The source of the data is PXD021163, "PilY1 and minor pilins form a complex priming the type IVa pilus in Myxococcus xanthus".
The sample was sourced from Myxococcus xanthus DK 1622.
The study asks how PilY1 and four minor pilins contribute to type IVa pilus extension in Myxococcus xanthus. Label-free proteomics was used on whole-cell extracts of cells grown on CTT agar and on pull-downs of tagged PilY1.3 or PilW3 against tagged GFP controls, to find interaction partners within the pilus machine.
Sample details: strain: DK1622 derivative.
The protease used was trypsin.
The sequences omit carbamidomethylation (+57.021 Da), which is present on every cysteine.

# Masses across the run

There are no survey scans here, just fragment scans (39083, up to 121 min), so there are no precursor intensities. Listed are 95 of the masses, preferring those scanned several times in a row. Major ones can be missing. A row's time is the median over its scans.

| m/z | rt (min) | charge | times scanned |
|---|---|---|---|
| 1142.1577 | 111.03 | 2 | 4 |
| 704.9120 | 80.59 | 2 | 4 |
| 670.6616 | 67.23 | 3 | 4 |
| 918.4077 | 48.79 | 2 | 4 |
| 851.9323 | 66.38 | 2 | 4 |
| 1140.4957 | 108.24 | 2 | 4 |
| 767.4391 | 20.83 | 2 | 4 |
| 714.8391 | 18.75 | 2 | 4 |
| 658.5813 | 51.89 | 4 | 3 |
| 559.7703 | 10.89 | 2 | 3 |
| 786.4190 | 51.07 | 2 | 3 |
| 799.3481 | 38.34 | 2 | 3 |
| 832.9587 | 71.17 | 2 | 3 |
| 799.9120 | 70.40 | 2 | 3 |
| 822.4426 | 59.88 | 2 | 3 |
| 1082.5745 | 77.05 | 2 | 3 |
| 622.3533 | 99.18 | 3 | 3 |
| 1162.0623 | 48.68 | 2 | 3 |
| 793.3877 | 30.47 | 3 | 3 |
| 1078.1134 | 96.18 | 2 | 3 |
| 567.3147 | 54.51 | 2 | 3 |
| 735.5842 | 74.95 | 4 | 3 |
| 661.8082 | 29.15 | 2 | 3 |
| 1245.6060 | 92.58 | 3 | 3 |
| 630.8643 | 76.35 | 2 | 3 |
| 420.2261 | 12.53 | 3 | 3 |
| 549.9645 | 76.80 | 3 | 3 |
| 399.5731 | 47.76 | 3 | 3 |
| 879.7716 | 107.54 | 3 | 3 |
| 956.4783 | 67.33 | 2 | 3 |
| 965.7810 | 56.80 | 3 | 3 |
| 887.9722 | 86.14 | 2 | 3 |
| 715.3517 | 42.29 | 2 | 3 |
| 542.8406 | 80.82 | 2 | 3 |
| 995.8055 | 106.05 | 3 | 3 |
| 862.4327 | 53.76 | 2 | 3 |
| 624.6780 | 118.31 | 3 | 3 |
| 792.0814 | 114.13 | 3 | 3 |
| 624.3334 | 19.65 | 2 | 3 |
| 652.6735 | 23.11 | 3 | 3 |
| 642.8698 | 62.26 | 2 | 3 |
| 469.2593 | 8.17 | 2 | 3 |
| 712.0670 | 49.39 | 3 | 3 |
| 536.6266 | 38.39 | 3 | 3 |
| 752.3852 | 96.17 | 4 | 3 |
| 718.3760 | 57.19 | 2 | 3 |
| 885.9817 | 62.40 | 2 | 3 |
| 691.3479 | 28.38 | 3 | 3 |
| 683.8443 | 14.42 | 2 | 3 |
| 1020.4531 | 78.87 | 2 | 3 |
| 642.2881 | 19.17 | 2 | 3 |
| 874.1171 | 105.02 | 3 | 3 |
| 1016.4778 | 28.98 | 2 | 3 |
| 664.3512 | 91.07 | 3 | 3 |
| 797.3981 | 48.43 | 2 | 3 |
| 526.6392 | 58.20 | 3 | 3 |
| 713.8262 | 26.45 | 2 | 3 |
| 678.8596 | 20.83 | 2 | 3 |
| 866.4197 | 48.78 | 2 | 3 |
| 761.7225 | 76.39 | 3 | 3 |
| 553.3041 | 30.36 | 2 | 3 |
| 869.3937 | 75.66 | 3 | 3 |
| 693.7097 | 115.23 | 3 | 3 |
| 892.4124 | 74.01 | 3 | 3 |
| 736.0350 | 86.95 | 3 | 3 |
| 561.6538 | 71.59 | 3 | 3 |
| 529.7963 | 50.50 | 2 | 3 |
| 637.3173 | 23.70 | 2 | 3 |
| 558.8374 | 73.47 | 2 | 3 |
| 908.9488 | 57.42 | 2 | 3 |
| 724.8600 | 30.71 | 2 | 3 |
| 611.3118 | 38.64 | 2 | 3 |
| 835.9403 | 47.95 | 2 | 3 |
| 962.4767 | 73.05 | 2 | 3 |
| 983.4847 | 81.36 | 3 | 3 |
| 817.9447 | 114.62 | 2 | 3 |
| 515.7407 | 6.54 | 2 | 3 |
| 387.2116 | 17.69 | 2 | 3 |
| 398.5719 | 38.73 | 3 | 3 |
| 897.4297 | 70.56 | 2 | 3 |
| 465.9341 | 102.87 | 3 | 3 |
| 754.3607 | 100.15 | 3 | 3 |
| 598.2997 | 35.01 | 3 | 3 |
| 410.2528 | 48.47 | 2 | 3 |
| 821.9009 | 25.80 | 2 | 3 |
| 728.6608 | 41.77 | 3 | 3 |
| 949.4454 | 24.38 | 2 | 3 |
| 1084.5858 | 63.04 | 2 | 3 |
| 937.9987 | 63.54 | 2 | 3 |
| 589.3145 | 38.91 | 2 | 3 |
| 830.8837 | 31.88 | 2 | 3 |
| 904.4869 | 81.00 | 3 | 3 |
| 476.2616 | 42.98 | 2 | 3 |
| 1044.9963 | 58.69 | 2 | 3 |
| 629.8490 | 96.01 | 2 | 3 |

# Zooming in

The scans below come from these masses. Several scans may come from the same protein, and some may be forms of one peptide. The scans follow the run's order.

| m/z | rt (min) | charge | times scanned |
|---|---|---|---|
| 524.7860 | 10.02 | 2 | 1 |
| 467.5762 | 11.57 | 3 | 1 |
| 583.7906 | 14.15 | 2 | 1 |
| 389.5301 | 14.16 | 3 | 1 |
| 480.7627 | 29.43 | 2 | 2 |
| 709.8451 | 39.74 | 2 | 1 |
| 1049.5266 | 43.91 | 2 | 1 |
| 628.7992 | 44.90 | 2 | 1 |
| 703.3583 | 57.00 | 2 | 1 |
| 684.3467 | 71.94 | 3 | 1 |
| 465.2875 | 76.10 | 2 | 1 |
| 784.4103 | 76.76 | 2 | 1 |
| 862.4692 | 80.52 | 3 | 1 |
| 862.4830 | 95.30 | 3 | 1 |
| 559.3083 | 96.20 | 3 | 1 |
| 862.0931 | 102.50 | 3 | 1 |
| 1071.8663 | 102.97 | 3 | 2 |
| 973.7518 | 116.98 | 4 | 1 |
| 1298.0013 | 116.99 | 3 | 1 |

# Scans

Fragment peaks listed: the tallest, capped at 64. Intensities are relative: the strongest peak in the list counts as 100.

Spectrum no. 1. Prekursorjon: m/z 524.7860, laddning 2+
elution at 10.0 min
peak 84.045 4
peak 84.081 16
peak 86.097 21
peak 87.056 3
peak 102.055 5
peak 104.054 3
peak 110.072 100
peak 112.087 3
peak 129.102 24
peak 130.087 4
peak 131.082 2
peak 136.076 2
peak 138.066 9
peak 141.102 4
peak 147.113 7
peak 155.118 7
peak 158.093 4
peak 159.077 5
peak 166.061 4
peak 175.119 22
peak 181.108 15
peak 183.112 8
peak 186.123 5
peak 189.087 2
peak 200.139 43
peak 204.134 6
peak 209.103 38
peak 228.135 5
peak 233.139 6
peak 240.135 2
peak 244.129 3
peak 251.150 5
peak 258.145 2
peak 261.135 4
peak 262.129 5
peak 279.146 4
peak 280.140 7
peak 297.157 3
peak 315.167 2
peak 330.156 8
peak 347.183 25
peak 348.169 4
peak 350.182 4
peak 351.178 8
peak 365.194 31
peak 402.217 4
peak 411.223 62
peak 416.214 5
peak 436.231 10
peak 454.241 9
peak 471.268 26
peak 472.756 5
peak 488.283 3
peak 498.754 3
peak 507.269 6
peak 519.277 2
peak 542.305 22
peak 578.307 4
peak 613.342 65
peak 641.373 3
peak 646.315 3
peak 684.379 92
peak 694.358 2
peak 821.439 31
What it could be:
  NIHAAAPAGAR: 0.50
  NLHAAAPAGAR: 0.50
Fragment ions (first sequence):
imm H: 110.072
y8: 684.379
y7: 613.342
y9^2+: 411.223
a2: 200.139
int(HA): 209.103
b3: 365.194
y9: 821.439
y5: 471.268
b3-H2O: 347.183
y1: 175.119
y6: 542.305
imm L/I: 86.097
int(HA-CO): 181.108
b4: 436.231
y5-NH3: 454.241
int(HAAA): 351.178
int(HAA): 280.140
b5: 507.269
b2: 228.135
int(IH): 251.150
y1-NH3: 158.093
b3-NH3: 348.169
b6: 578.307
imm R-NH3: 112.087
int(APAG): 297.157
a1: 87.056
int(AAP): 240.135

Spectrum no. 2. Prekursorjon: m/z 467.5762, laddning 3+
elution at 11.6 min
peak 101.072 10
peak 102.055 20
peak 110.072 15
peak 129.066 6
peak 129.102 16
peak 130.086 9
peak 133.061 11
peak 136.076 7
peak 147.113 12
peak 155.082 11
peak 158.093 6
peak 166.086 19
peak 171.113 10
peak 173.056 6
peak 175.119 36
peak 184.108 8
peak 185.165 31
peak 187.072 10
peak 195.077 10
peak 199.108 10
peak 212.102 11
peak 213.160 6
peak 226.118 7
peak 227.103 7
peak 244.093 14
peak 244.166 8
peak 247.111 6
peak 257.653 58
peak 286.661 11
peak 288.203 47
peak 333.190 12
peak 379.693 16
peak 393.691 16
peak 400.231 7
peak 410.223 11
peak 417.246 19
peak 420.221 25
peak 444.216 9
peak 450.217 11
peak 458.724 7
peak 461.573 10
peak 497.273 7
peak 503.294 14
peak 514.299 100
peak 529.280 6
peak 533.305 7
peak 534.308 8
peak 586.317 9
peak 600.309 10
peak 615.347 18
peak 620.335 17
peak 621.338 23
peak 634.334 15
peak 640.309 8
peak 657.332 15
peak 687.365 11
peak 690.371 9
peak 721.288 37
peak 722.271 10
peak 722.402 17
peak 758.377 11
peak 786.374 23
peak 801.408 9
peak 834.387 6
What it could be:
  KRDEAGETPELR: 0.99
Fragment ions:
y4: 514.299
y4^2+: 257.653
y2: 288.203
y1: 175.119
b7: 786.374
imm E: 102.055
y3: 417.246
y5: 615.347
b7^2+: 393.691
b6: 657.332
a7: 758.377
int(AG-CO): 101.072
precursor-H2O^3+: 461.573
int(GE): 187.072
int(TP): 199.108
b5: 600.309
int(TP-CO): 171.113
y7: 801.408
b8^2+: 444.216
b6-NH3: 640.309
int(PE): 227.103
b3: 400.231
y4-NH3: 497.273
int(AG): 129.066
y1-NH3: 158.093
Another precursor seems to contribute: NPTSLSGTR [z=2] - b2 212.102, y3 333.190, y4 420.221, y5 533.305, y6 620.335

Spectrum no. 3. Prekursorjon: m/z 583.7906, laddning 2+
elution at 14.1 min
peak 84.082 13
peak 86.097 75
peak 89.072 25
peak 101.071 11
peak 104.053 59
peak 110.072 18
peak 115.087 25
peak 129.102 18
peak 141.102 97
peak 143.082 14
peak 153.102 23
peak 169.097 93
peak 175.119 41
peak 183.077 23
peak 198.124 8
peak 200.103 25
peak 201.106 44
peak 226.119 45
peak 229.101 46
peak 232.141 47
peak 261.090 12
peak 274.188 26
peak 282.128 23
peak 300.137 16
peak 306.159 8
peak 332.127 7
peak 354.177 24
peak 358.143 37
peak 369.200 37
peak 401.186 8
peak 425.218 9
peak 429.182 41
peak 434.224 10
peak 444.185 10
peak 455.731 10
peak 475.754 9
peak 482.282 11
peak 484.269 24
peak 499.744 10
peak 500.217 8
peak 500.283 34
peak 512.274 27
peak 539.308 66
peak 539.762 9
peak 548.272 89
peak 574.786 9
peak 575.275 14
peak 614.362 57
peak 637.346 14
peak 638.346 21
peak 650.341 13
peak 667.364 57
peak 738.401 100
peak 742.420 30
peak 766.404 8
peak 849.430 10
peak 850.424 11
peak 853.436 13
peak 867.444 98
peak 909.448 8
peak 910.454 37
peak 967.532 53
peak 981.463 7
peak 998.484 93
What it could be:
  APMEAQGLHGR: 0.99
Fragment ions:
y7: 738.401
y8: 867.444
a2: 141.102
y9: 998.484
b2: 169.097
y10^2+: 548.272
imm L/I: 86.097
y5: 539.308
imm M: 104.053
y6: 667.364
y2: 232.141
int(PM): 229.101
int(PM-CO): 201.106
y1: 175.119
b4: 429.182
y3: 369.200
int(PME): 358.143
int(AQ): 200.103
b3-H2O: 282.128
imm H: 110.072
b3: 300.137
precursor-NH3^2+: 575.275
y6-NH3: 650.341
int(ME): 261.090
y4: 482.282
y8-NH3: 850.424
imm Q: 101.071
y9^2+: 499.744
y8-H2O: 849.430
y8^2+: 434.224
y8-H2O^2+: 425.218
y10-NH3^2+: 539.762
precursor-H2O^2+: 574.786
a4: 401.186
b5: 500.217
y9-NH3: 981.463
int(MEA): 332.127

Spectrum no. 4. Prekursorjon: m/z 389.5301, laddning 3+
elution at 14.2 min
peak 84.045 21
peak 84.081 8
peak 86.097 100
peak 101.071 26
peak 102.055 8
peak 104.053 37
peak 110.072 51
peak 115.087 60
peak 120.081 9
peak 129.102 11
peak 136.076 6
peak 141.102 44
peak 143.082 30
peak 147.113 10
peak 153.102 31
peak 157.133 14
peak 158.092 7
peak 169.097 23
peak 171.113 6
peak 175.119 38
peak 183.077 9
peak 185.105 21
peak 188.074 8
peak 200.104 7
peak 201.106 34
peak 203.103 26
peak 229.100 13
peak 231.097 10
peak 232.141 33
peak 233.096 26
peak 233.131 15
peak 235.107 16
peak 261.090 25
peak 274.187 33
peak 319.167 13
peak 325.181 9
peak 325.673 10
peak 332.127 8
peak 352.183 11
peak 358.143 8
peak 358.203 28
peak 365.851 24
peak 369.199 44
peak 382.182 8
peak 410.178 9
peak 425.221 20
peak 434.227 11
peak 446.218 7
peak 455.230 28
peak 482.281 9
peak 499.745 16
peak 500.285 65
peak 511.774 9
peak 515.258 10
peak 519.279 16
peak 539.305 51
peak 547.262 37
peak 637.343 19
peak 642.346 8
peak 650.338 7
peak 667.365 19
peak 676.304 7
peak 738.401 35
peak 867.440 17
Same neutral mass as scan 3, at another charge and at about the same time. Recurring here: that scan's y3, y4, y5, y6, y7, y8, y8^2+ and y9^2+.
What it could be:
  APMEAQGLHGR: 0.99
Fragment ions:
imm L/I: 86.097
y5: 539.305
imm H: 110.072
a2: 141.102
y3: 369.199
y1: 175.119
imm M: 104.053
y7: 738.401
int(PM-CO): 201.106
y2: 232.141
imm Q: 101.071
int(ME-CO): 233.096
int(ME): 261.090
y10^3+: 365.851
b2: 169.097
imm E-H2O: 84.045
y3^2+: 185.105
y8-H2O^2+: 425.221
y6: 667.365
y8: 867.440
y9^2+: 499.745
y4-NH3^2+: 233.131
int(PM): 229.100
y8^2+: 434.227
y6-NH3^2+: 325.673
y4: 482.281
imm E: 102.055
int(PME): 358.143
int(MEA): 332.127
y1-NH3: 158.092
int(AQ): 200.104
y6-NH3: 650.338
int(GL): 171.113

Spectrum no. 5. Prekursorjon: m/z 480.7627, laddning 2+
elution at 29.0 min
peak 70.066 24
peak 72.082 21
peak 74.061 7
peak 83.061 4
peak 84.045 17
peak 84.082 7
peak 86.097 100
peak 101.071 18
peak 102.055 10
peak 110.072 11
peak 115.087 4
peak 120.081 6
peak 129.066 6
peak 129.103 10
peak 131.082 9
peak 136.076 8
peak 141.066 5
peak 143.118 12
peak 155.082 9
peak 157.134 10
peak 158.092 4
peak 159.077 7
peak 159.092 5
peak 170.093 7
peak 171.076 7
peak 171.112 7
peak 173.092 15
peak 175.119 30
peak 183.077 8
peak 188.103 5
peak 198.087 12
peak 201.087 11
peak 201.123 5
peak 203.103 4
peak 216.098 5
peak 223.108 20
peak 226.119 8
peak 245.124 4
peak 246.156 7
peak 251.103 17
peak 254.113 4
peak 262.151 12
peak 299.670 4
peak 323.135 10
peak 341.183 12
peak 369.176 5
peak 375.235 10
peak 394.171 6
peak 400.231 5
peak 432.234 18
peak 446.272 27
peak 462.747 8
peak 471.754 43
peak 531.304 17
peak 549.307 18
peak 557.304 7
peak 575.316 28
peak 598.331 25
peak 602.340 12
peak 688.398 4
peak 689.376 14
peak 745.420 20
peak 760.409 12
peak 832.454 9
What it could be:
  QSGLEALSR: 0.90
Fragment ions:
imm L/I: 86.097
precursor-H2O^2+: 471.754
y1: 175.119
y5: 575.316
y4: 446.272
y7: 745.420
a1: 101.071
imm E-H2O: 84.045
int(EA-CO): 173.092
int(GL-CO): 143.118
y2: 262.151
b2-H2O: 198.087
int(EA): 201.087
imm E: 102.055
y3: 375.235
y8: 832.454
int(EA-H2O): 183.077
y5-H2O: 557.304
int(GL): 171.112
int(LS): 201.123
b4-NH3: 369.176
a2: 188.103
b2: 216.098
a3: 245.124
y1-NH3: 158.092
y6: 688.398

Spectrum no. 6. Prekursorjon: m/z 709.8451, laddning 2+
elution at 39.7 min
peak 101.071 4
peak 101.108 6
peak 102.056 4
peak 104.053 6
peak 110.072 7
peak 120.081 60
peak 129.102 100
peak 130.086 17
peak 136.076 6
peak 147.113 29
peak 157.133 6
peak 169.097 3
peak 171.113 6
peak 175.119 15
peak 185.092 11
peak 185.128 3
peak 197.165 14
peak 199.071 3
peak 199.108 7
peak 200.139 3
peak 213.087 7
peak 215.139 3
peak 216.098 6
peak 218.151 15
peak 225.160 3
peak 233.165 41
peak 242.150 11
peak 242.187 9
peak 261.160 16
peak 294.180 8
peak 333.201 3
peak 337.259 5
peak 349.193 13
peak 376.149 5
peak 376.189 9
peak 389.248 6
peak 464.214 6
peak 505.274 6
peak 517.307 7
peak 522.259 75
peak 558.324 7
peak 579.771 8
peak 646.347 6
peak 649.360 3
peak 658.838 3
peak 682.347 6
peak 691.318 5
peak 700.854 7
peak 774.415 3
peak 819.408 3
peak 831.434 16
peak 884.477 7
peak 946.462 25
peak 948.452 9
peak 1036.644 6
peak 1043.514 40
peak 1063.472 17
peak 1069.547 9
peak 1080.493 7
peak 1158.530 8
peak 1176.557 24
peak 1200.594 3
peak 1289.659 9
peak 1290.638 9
What it could be:
  FLDPDGQEQTLR: 0.90
Fragment ions:
y9^2+: 522.259
imm F: 120.081
a2: 233.165
y9: 1043.514
y8: 946.462
y7: 831.434
b2: 261.160
y1: 175.119
int(DP-CO): 185.092
b3: 376.189
y10^2+: 579.771
y10: 1158.530
y4: 517.307
precursor-H2O^2+: 700.854
int(DP): 213.087
y5: 646.347
y3: 389.248
imm Q: 101.071
imm E: 102.056
y6: 774.415
int(TL): 215.139

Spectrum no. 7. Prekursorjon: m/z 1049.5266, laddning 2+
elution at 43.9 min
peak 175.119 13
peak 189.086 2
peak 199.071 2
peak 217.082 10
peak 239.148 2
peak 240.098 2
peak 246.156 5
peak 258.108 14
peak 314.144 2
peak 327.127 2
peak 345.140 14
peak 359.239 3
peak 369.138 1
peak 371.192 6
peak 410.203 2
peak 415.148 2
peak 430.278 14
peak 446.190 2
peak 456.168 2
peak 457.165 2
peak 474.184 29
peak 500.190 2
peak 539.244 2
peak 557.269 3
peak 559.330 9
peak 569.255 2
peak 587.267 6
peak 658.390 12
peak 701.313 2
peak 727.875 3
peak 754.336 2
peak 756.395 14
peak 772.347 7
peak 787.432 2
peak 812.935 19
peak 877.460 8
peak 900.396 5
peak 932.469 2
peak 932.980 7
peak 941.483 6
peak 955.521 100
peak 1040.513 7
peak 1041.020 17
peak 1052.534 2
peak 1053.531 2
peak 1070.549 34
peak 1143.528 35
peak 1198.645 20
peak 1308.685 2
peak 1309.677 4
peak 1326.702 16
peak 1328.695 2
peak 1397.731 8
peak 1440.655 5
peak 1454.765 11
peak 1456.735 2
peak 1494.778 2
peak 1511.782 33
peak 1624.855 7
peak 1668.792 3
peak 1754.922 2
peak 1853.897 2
What it could be:
  SEQELGGAQKDPAEVEALAR: 0.99
Fragment ions:
y9: 955.521
b11: 1143.528
y10: 1070.549
y15: 1511.782
b4: 474.184
y11: 1198.645
y16^2+: 812.935
precursor-NH3^2+: 1041.020
y12: 1326.702
int(EQ): 258.108
y15^2+: 756.395
b3: 345.140
y4: 430.278
y1: 175.119
y6: 658.390
y14: 1454.765
b2: 217.082
y13: 1397.731
y17^2+: 877.460
precursor-H2O^2+: 1040.513
b8: 772.347
y18-NH3^2+: 932.980
y16: 1624.855
y18^2+: 941.483
int(QEL): 371.192
b5: 587.267
y2: 246.156
b14: 1440.655
y12-NH3: 1309.677
y3: 359.239
b5-H2O: 569.255
int(GGAQ): 314.144
int(EQ-H2O): 240.098
b4-H2O: 456.168
b8-H2O: 754.336
y7: 787.432
a4: 446.190
y12-H2O: 1308.685
y10-NH3: 1053.531
b2-H2O: 199.071
b7: 701.313
y10-H2O: 1052.534
b3-H2O: 327.127
a2: 189.086

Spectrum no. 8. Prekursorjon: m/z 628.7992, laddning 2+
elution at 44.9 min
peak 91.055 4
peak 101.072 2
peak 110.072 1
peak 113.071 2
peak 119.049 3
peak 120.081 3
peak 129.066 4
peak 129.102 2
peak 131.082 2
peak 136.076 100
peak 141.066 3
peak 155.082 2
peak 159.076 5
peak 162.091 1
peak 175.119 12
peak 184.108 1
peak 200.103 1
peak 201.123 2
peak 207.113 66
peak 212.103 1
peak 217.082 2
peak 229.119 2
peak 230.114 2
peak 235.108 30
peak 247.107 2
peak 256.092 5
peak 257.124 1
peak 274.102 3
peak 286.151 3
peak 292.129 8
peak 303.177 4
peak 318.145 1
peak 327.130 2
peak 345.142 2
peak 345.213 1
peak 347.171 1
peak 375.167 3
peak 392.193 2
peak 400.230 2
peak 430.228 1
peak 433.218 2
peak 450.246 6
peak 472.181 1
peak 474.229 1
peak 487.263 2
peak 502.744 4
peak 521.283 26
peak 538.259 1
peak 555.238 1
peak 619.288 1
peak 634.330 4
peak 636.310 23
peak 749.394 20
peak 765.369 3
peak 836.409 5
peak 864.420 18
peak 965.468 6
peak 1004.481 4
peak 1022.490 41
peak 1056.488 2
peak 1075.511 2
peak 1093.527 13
What it could be:
  YAGTDLDAFQR: 0.99
Fragment ions:
imm Y: 136.076
a2: 207.113
y9: 1022.490
b2: 235.108
y4: 521.283
y5: 636.310
y6: 749.394
y7: 864.420
y10: 1093.527
y1: 175.119
b3: 292.129
y3: 450.246
y8: 965.468
int(GTD-H2O): 256.092
int(GT): 159.076
y9-H2O: 1004.481
y2: 303.177
y9-H2O^2+: 502.744
imm F: 120.081
y2-NH3: 286.151
int(GTD): 274.102
b4-H2O: 375.167
int(GT-H2O): 141.066
int(DL-CO): 201.123
int(GT-CO): 131.082
y10-H2O: 1075.511
int(AGTD): 345.142
int(TD): 217.082
imm Q: 101.072
int(AGT): 230.114
int(DL): 229.119
y3-NH3: 433.218
y10-H2O^2+: 538.259
y8-H2O^2+: 474.229
int(AGT-H2O): 212.103
y5-NH3: 619.288
int(AFQ): 347.171
Another precursor seems to contribute: AGAGYAMFSPQR [z=2] - b2 129.066, b3 200.103, b4 257.124, y3 400.230, y4 487.263, y5 634.330, y6 765.369, y7 836.409, y9 1056.488

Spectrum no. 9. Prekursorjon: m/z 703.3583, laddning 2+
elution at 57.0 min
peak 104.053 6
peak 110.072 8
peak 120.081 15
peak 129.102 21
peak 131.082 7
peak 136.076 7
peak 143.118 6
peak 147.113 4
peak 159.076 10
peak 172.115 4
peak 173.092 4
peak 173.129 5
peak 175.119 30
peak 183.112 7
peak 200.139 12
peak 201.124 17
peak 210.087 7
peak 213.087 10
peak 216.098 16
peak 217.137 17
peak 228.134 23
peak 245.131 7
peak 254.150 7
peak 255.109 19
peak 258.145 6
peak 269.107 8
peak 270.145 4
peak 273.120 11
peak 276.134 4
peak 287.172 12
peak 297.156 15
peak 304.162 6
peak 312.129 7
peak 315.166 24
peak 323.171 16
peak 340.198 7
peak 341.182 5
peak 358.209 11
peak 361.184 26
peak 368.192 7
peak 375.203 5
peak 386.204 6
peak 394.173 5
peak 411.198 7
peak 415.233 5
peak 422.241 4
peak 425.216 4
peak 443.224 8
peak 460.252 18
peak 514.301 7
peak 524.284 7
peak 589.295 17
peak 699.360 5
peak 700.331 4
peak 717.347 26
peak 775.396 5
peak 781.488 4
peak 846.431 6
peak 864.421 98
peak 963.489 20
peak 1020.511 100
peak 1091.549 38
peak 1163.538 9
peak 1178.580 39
What it could be:
  GGISAGVFQEVGER: 0.99
Fragment ions:
y9: 1020.511
y7: 864.421
y11: 1178.580
y10: 1091.549
y1: 175.119
y3: 361.184
y6: 717.347
b4: 315.166
b3: 228.134
y8: 963.489
y4: 460.252
int(IS): 201.124
y5: 589.295
int(SAG): 216.098
b4-H2O: 297.156
imm F: 120.081
a3: 200.139
a4: 287.172
a5: 358.209
int(SA): 159.076
b6: 443.224
b5-H2O: 368.192
int(IS-H2O): 183.112
b7-H2O: 524.284
int(SA-CO): 131.082
b5: 386.204
int(GIS): 258.145
y2: 304.162
int(IS-CO): 173.129
int(VFQ): 375.203
a6: 415.233
int(FQ): 276.134
b6-H2O: 425.216
y6-NH3: 700.331

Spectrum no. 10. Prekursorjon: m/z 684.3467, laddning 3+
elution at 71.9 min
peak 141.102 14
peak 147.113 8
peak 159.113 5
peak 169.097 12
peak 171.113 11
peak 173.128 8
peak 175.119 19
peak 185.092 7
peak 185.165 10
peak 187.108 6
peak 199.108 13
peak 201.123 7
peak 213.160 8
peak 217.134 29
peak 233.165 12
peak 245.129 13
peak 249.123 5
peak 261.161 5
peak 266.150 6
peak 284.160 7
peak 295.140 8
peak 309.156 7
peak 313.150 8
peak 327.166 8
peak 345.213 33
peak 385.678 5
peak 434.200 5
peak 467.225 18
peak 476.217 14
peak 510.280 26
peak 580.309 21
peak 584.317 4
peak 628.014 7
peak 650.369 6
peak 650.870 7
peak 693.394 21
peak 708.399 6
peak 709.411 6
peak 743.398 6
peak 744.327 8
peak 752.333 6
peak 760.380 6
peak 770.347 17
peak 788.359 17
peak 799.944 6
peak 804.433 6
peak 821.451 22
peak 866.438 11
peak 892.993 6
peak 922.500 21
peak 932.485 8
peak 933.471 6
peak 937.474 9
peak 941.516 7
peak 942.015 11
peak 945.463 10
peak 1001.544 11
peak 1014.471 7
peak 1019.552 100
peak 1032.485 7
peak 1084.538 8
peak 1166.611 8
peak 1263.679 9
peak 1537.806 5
What it could be:
  MDKTPGGTPFPTQLLYER: 0.99
Fragment ions:
y8: 1019.552
int(PF-CO): 217.134
y8^2+: 510.280
y6: 821.451
y5: 693.394
y4: 580.309
y7: 922.500
y1: 175.119
y3: 467.225
b8: 788.359
b8-H2O: 770.347
b4: 476.217
int(PF): 245.129
int(TP): 199.108
y8-H2O: 1001.544
int(TP-CO): 171.113
y10: 1263.679
int(TPGG): 313.150
y9: 1166.611
int(PTQ): 327.166
b10: 1032.485
int(PTQ-H2O): 309.156
b10-H2O: 1014.471
y6-NH3: 804.433
b8-H2O^2+: 385.678

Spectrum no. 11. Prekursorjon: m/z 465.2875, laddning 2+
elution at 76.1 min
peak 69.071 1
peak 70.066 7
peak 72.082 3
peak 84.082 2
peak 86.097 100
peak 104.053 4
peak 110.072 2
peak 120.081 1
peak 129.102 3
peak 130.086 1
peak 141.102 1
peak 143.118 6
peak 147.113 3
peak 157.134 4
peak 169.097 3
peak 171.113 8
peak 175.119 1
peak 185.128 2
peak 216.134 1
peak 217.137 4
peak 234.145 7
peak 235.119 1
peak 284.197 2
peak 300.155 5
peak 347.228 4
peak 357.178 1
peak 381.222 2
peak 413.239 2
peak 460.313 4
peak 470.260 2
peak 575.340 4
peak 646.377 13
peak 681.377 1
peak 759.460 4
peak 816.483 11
What it could be:
  LGIADLLSK: 0.99
Fragment ions:
imm L/I: 86.097
y6: 646.377
y8: 816.483
b2: 171.113
y2: 234.145
a2: 143.118
int(IAD): 300.155
y5: 575.340
y3: 347.228
int(IA-CO): 157.134
y4: 460.313
y7: 759.460
y1-H2O: 129.102
y1: 147.113
int(IA): 185.128
b5: 470.260
imm K-NH3: 84.082
int(IADL): 413.239
b3: 284.197
y2-H2O: 216.134
y1-NH3: 130.086
int(GIAD): 357.178

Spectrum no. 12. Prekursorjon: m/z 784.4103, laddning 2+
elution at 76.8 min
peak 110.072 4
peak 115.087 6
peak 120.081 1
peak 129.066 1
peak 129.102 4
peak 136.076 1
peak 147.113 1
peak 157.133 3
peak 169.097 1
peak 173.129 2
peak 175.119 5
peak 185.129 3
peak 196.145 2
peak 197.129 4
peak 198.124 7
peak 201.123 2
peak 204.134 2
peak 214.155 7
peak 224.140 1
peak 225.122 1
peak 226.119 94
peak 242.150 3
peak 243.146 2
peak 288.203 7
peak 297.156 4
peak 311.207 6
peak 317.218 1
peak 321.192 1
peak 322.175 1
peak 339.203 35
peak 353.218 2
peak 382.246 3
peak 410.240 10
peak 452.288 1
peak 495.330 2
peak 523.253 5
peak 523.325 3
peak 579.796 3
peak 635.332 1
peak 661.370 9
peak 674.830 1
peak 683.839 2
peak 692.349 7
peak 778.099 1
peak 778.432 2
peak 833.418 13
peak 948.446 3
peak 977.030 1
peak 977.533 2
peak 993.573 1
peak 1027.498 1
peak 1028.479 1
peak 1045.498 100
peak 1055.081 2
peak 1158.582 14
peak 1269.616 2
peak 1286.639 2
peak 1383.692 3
What it could be:
  IAPQIPDGDMLELR: 0.99
Fragment ions:
y9: 1045.498
int(PQ): 226.119
int(PQI): 339.203
y10: 1158.582
y7: 833.418
b4: 410.240
y5: 661.370
y12^2+: 692.349
int(PQ-CO): 198.124
y2: 288.203
int(QI-CO): 214.155
y1: 175.119
y9^2+: 523.253
int(APQ): 297.156
b5: 523.325
y12: 1383.692
y8: 948.446
b2: 185.129
a2: 157.133
y10^2+: 579.796
a4: 382.246
int(QI): 242.150
a5: 495.330
y12-NH3^2+: 683.839
y11: 1286.639
y11-NH3: 1269.616
y9-NH3: 1028.479
int(AP): 169.097

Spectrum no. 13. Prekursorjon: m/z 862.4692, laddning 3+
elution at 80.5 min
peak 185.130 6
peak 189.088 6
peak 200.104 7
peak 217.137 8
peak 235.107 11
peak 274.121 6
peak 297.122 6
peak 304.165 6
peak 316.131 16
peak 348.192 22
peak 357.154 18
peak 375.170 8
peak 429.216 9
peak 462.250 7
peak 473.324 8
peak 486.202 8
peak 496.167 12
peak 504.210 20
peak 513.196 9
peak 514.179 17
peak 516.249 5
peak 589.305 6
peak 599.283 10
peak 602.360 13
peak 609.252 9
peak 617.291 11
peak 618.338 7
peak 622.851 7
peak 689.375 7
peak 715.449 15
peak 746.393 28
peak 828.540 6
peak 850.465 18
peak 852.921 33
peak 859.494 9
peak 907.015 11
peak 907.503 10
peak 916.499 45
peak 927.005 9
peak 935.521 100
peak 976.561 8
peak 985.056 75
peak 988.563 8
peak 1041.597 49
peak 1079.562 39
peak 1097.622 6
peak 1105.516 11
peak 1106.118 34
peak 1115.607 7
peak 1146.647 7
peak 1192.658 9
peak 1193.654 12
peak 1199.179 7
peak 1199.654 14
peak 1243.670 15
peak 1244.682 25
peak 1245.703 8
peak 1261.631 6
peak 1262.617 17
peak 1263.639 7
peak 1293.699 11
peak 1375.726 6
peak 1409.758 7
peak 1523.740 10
What it could be:
  TSWELVGIRPTQAGTCIIEAVKR: 0.99
Fragment ions:
y17^2+: 935.521
y18^2+: 985.056
y19^2+: 1041.597
y20^2+: 1106.118
b4: 504.210
y15^2+: 850.465
b3-H2O: 357.154
int(WE): 316.131
y6: 715.449
y11-H2O: 1199.654
y5: 602.360
y16^2+: 907.015
b5: 617.291
b5-H2O: 599.283
y17-NH3^2+: 927.005
int(WEL): 429.216
y8: 988.563
y4: 473.324
b3: 375.170
b4-H2O: 486.202
y10: 1146.647
y21^2+: 1199.179
int(QA): 200.104
y7: 828.540
int(SW): 274.121
y20-NH3^2+: 1097.622
b2: 189.088
int(SWEL): 516.249

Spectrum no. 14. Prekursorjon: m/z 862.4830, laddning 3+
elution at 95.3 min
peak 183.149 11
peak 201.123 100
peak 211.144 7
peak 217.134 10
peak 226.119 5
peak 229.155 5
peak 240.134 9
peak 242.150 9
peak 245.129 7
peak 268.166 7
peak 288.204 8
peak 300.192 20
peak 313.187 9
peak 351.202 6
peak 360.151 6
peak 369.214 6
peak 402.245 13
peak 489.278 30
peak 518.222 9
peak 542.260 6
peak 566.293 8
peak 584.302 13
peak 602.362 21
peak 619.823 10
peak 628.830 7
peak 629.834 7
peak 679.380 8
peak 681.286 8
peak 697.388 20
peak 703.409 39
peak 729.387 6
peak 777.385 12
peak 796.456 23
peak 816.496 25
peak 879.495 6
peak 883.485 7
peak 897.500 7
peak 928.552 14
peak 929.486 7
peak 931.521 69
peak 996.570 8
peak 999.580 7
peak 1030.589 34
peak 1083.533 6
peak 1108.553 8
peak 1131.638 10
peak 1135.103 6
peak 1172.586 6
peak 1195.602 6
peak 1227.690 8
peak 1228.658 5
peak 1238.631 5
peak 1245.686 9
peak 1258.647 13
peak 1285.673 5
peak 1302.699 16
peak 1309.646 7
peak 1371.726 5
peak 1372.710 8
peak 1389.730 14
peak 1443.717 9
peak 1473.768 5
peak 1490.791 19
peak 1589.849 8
What it could be:
  TVVPLGTSGAIVTSGNTVDLTLSNLR: 0.90
Fragment ions:
b2: 201.123
y8: 931.521
y6: 703.409
y9: 1030.589
y4: 489.278
y7: 816.496
y5: 602.362
b3: 300.192
y14: 1490.791
y12: 1302.699
y13: 1389.730
y3: 402.245
int(PL-CO): 183.149
y10: 1131.638
y11: 1245.686
int(GAI): 242.150
y15: 1589.849
y13-NH3: 1372.710
b11: 996.570
y2: 288.204
int(PLG): 268.166
b10: 883.485
int(PL): 211.144
int(PLGT): 369.214
int(TSGN): 360.151
y23-NH3^2+: 1135.103
y13-H2O: 1371.726
y11-NH3: 1228.658
y14-NH3: 1473.768
y12-NH3: 1285.673

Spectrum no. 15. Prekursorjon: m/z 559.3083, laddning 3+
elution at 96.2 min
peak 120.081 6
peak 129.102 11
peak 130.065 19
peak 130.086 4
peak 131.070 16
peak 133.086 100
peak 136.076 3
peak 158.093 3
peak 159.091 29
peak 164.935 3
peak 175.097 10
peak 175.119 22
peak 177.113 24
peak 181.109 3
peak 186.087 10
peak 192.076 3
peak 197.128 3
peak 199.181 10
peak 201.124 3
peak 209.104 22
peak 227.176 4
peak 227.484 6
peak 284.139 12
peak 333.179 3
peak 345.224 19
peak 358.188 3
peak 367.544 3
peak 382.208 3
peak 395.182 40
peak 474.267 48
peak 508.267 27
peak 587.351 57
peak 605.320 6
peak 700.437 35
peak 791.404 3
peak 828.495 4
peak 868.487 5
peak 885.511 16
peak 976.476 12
What it could be:
  AHWLPWGQLIEAVR: 0.99
Fragment ions:
y5: 587.351
y4: 474.267
b3: 395.182
y6: 700.437
imm W: 159.091
b4: 508.267
b2: 209.104
y1: 175.119
y3: 345.224
y8: 885.511
int(PW): 284.139
b8: 976.476
int(GQ): 186.087
int(LI-CO): 199.181
b5: 605.320
y8-NH3: 868.487
y7: 828.495
int(LI): 227.176
b6: 791.404
a2: 181.109
y1-NH3: 158.093

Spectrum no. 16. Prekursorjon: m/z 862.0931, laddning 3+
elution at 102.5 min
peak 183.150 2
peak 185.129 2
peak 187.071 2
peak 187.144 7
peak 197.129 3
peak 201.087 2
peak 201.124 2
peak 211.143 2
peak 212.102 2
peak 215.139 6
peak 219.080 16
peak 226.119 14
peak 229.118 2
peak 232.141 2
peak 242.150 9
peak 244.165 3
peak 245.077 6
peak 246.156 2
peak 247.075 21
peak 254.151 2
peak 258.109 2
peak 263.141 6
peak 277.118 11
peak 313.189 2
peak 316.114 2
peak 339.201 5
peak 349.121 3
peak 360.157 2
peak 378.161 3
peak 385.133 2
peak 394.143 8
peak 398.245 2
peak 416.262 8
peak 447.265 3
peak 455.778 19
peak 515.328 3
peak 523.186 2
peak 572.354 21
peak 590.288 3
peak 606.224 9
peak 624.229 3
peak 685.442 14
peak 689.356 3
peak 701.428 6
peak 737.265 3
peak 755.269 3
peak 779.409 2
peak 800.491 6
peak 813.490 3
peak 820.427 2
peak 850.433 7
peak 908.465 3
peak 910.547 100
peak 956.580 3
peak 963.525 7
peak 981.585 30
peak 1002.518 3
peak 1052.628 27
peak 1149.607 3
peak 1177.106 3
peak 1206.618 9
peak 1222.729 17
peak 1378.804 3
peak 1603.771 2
What it could be:
  DMFETMYSAEGVGLAAPQIGVLQR picked at isotope +1: 0.99
Fragment ions:
y8: 910.547
y9: 981.585
y10: 1052.628
b2: 247.075
y5: 572.354
y8^2+: 455.778
y12: 1222.729
a2: 219.080
int(PQ): 226.119
y6: 685.442
int(FE): 277.118
b5-H2O: 606.224
int(QI): 242.150
b3: 394.143
y3: 416.262
int(PQI): 339.201
y7: 813.490
b6: 755.269
y4: 515.328
y14: 1378.804
y8-NH3^2+: 447.265
b6-H2O: 737.265
b5: 624.229
int(AEG): 258.109
int(LA): 185.129
int(AE): 201.087
int(GLAA): 313.189
b4: 523.186
int(EG): 187.071

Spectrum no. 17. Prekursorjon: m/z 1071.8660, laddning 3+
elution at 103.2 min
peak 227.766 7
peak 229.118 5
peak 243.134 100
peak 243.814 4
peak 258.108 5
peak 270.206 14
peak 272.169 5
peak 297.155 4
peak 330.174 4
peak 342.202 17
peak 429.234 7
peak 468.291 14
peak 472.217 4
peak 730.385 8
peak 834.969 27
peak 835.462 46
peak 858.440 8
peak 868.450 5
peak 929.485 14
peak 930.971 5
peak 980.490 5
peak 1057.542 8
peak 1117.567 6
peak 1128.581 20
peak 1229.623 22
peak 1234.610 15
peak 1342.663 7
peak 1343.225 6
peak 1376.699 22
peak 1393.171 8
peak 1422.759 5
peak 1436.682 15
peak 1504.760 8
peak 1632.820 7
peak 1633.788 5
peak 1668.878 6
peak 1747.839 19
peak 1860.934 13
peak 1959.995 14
What it could be: none found

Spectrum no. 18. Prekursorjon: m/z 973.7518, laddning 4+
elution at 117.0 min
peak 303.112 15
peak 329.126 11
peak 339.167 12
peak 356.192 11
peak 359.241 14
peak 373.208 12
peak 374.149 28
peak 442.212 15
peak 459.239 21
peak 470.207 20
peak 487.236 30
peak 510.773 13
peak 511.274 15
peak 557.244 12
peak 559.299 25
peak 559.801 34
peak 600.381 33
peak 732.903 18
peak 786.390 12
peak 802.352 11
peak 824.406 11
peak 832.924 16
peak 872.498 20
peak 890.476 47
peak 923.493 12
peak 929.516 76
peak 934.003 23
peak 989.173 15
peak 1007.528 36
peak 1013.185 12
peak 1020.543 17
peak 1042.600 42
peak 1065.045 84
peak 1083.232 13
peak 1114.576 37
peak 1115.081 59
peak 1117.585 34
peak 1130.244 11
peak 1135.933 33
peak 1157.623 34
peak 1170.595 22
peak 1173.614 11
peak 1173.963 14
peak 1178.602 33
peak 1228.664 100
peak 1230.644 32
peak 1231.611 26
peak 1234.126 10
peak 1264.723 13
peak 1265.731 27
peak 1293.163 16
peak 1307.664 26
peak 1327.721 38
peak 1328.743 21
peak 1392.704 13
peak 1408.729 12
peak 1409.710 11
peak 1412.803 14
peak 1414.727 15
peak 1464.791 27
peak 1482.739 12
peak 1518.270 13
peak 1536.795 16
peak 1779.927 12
What it could be:
  AMGNLSALVAHELTQQVDFSPFAHVADIGGSQGALLAR: 0.99
Fragment ions:
y13: 1228.664
y21^2+: 1065.045
y10: 929.516
y22^2+ isotope: 1115.081
y18^2+: 890.476
y11: 1042.600
y14: 1327.721
y22^2+: 1114.576
y20^2+: 1007.528
y12: 1157.623
y33^3+: 1135.933
y23^2+: 1178.602
y6: 600.381
y36^3+: 1230.644
b5: 487.236
b4: 374.149
y15: 1464.791
b13: 1307.664
y19^2+: 934.003
a5: 459.239
y9: 872.498
b5-NH3: 470.207
y15^2+: 732.903
b15: 1536.795
y25^2+: 1293.163
b16^2+: 832.924
int(MGN): 303.112
y3: 359.241
y29^2+: 1518.270
y31^3+: 1083.232
b14: 1408.729
y18: 1779.927
b6-NH3: 557.244
y28^2+: 1482.739
y34^3+: 1173.614
int(QQV): 356.192
b16-NH3^2+: 824.406
y24-NH3^2+: 1234.126

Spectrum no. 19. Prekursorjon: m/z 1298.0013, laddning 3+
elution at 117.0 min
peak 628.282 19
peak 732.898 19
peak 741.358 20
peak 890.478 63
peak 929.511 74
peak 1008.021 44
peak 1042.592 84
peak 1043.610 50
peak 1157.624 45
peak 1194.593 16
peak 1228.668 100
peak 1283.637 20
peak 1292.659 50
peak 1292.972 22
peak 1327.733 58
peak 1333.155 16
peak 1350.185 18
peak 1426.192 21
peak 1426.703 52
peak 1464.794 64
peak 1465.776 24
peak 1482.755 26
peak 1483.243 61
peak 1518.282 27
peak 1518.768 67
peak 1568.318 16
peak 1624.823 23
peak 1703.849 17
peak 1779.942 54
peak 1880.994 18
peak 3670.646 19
The same neutral mass as scan 18, at another charge and at about the same time. Recurring here: that scan's y13, y14, y15, y15^2+, y18, y18^2+, y28^2+ and y29^2+.
What it could be:
  AMGNLSALVAHELTQQVDFSPFAHVADIGGSQGALLAR: 0.90
Fragment ions:
y13: 1228.668
y11: 1042.592
y10: 929.511
b15-H2O: 1518.768
y15: 1464.794
y18^2+: 890.478
y14: 1327.733
y18: 1779.942
y12: 1157.624
y29^2+: 1518.282
y28^2+: 1482.755
b8-NH3: 741.358
b7-NH3: 628.282
y15^2+: 732.898
b12: 1194.593

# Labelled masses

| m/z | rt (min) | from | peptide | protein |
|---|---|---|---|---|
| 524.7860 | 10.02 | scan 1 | NIHAAAPAGAR (I or L uncertain) | O-methyltransferase family protein (Q1DA06) |
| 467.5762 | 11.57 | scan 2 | KRDEAGETPELR | ABC transporter, permease protein (Q1D9M4) |
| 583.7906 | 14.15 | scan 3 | APMEAQGLHGR | O-methyltransferase family protein (Q1DA06) |
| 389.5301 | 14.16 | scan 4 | APMEAQGLHGR | O-methyltransferase family protein (Q1DA06) |
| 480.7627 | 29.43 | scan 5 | QSGLEALSR | ABC transporter, permease protein (Q1D9M4) |
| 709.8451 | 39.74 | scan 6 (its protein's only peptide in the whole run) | FLDPDGQEQTLR | def (rests on one peptide) |
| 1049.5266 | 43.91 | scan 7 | SEQELGGAQKDPAEVEALAR | ABC transporter, permease protein (Q1D9M4) |
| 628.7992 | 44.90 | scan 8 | YAGTDLDAFQR | ABC transporter, permease protein (Q1D9M4) |
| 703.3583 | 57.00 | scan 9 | GGISAGVFQEVGER | O-methyltransferase family protein (Q1DA06) |
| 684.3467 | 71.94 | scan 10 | MDKTPGGTPFPTQLLYER | O-methyltransferase family protein (Q1DA06) |
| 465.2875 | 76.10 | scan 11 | LGIADLLSK | O-methyltransferase family protein (Q1DA06) |
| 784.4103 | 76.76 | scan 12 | IAPQIPDGDMLELR | ABC transporter, permease protein (Q1D9M4) |
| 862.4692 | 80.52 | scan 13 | TSWELVGIRPTQAGTCIIEAVKR | O-methyltransferase family protein (Q1DA06) |
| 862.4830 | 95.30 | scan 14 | TVVPLGTSGAIVTSGNTVDLTLSNLR | ABC transporter, permease protein (Q1D9M4) |
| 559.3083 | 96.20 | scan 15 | AHWLPWGQLIEAVR | O-methyltransferase family protein (Q1DA06) |
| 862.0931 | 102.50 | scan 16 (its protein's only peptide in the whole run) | DMFETMYSAEGVGLAAPQIGVLQR picked at isotope +1 | def (rests on one peptide) |
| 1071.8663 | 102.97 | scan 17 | unknown | - |
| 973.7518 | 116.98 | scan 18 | AMGNLSALVAHELTQQVDFSPFAHVADIGGSQGALLAR | O-methyltransferase family protein (Q1DA06) |
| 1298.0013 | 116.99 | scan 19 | AMGNLSALVAHELTQQVDFSPFAHVADIGGSQGALLAR | O-methyltransferase family protein (Q1DA06) |

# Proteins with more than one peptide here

- Scans 1, 3, 4, 9, 10, 11, 13, 15, 18 and 19: 8 peptides of O-methyltransferase family protein (MXAN_2296, Q1DA06). These scans cover residues 1-18, 34-42, 67-80, 110-123, 154-191, 215-225, 264-274 and 319-341 of its 341 residues.
- Scans 2, 5, 7, 8, 12 and 14: 6 peptides of ABC transporter, permease protein (MXAN_2429, Q1D9M4). These scans cover residues 105-130, 135-146, 170-189, 214-238 and 444-452 of its 702 residues.
- Scans 6 and 16: 2 peptides of Peptide deformylase (def, Q1DCD6). These scans cover residues 33-56 and 112-123 of its 177 residues.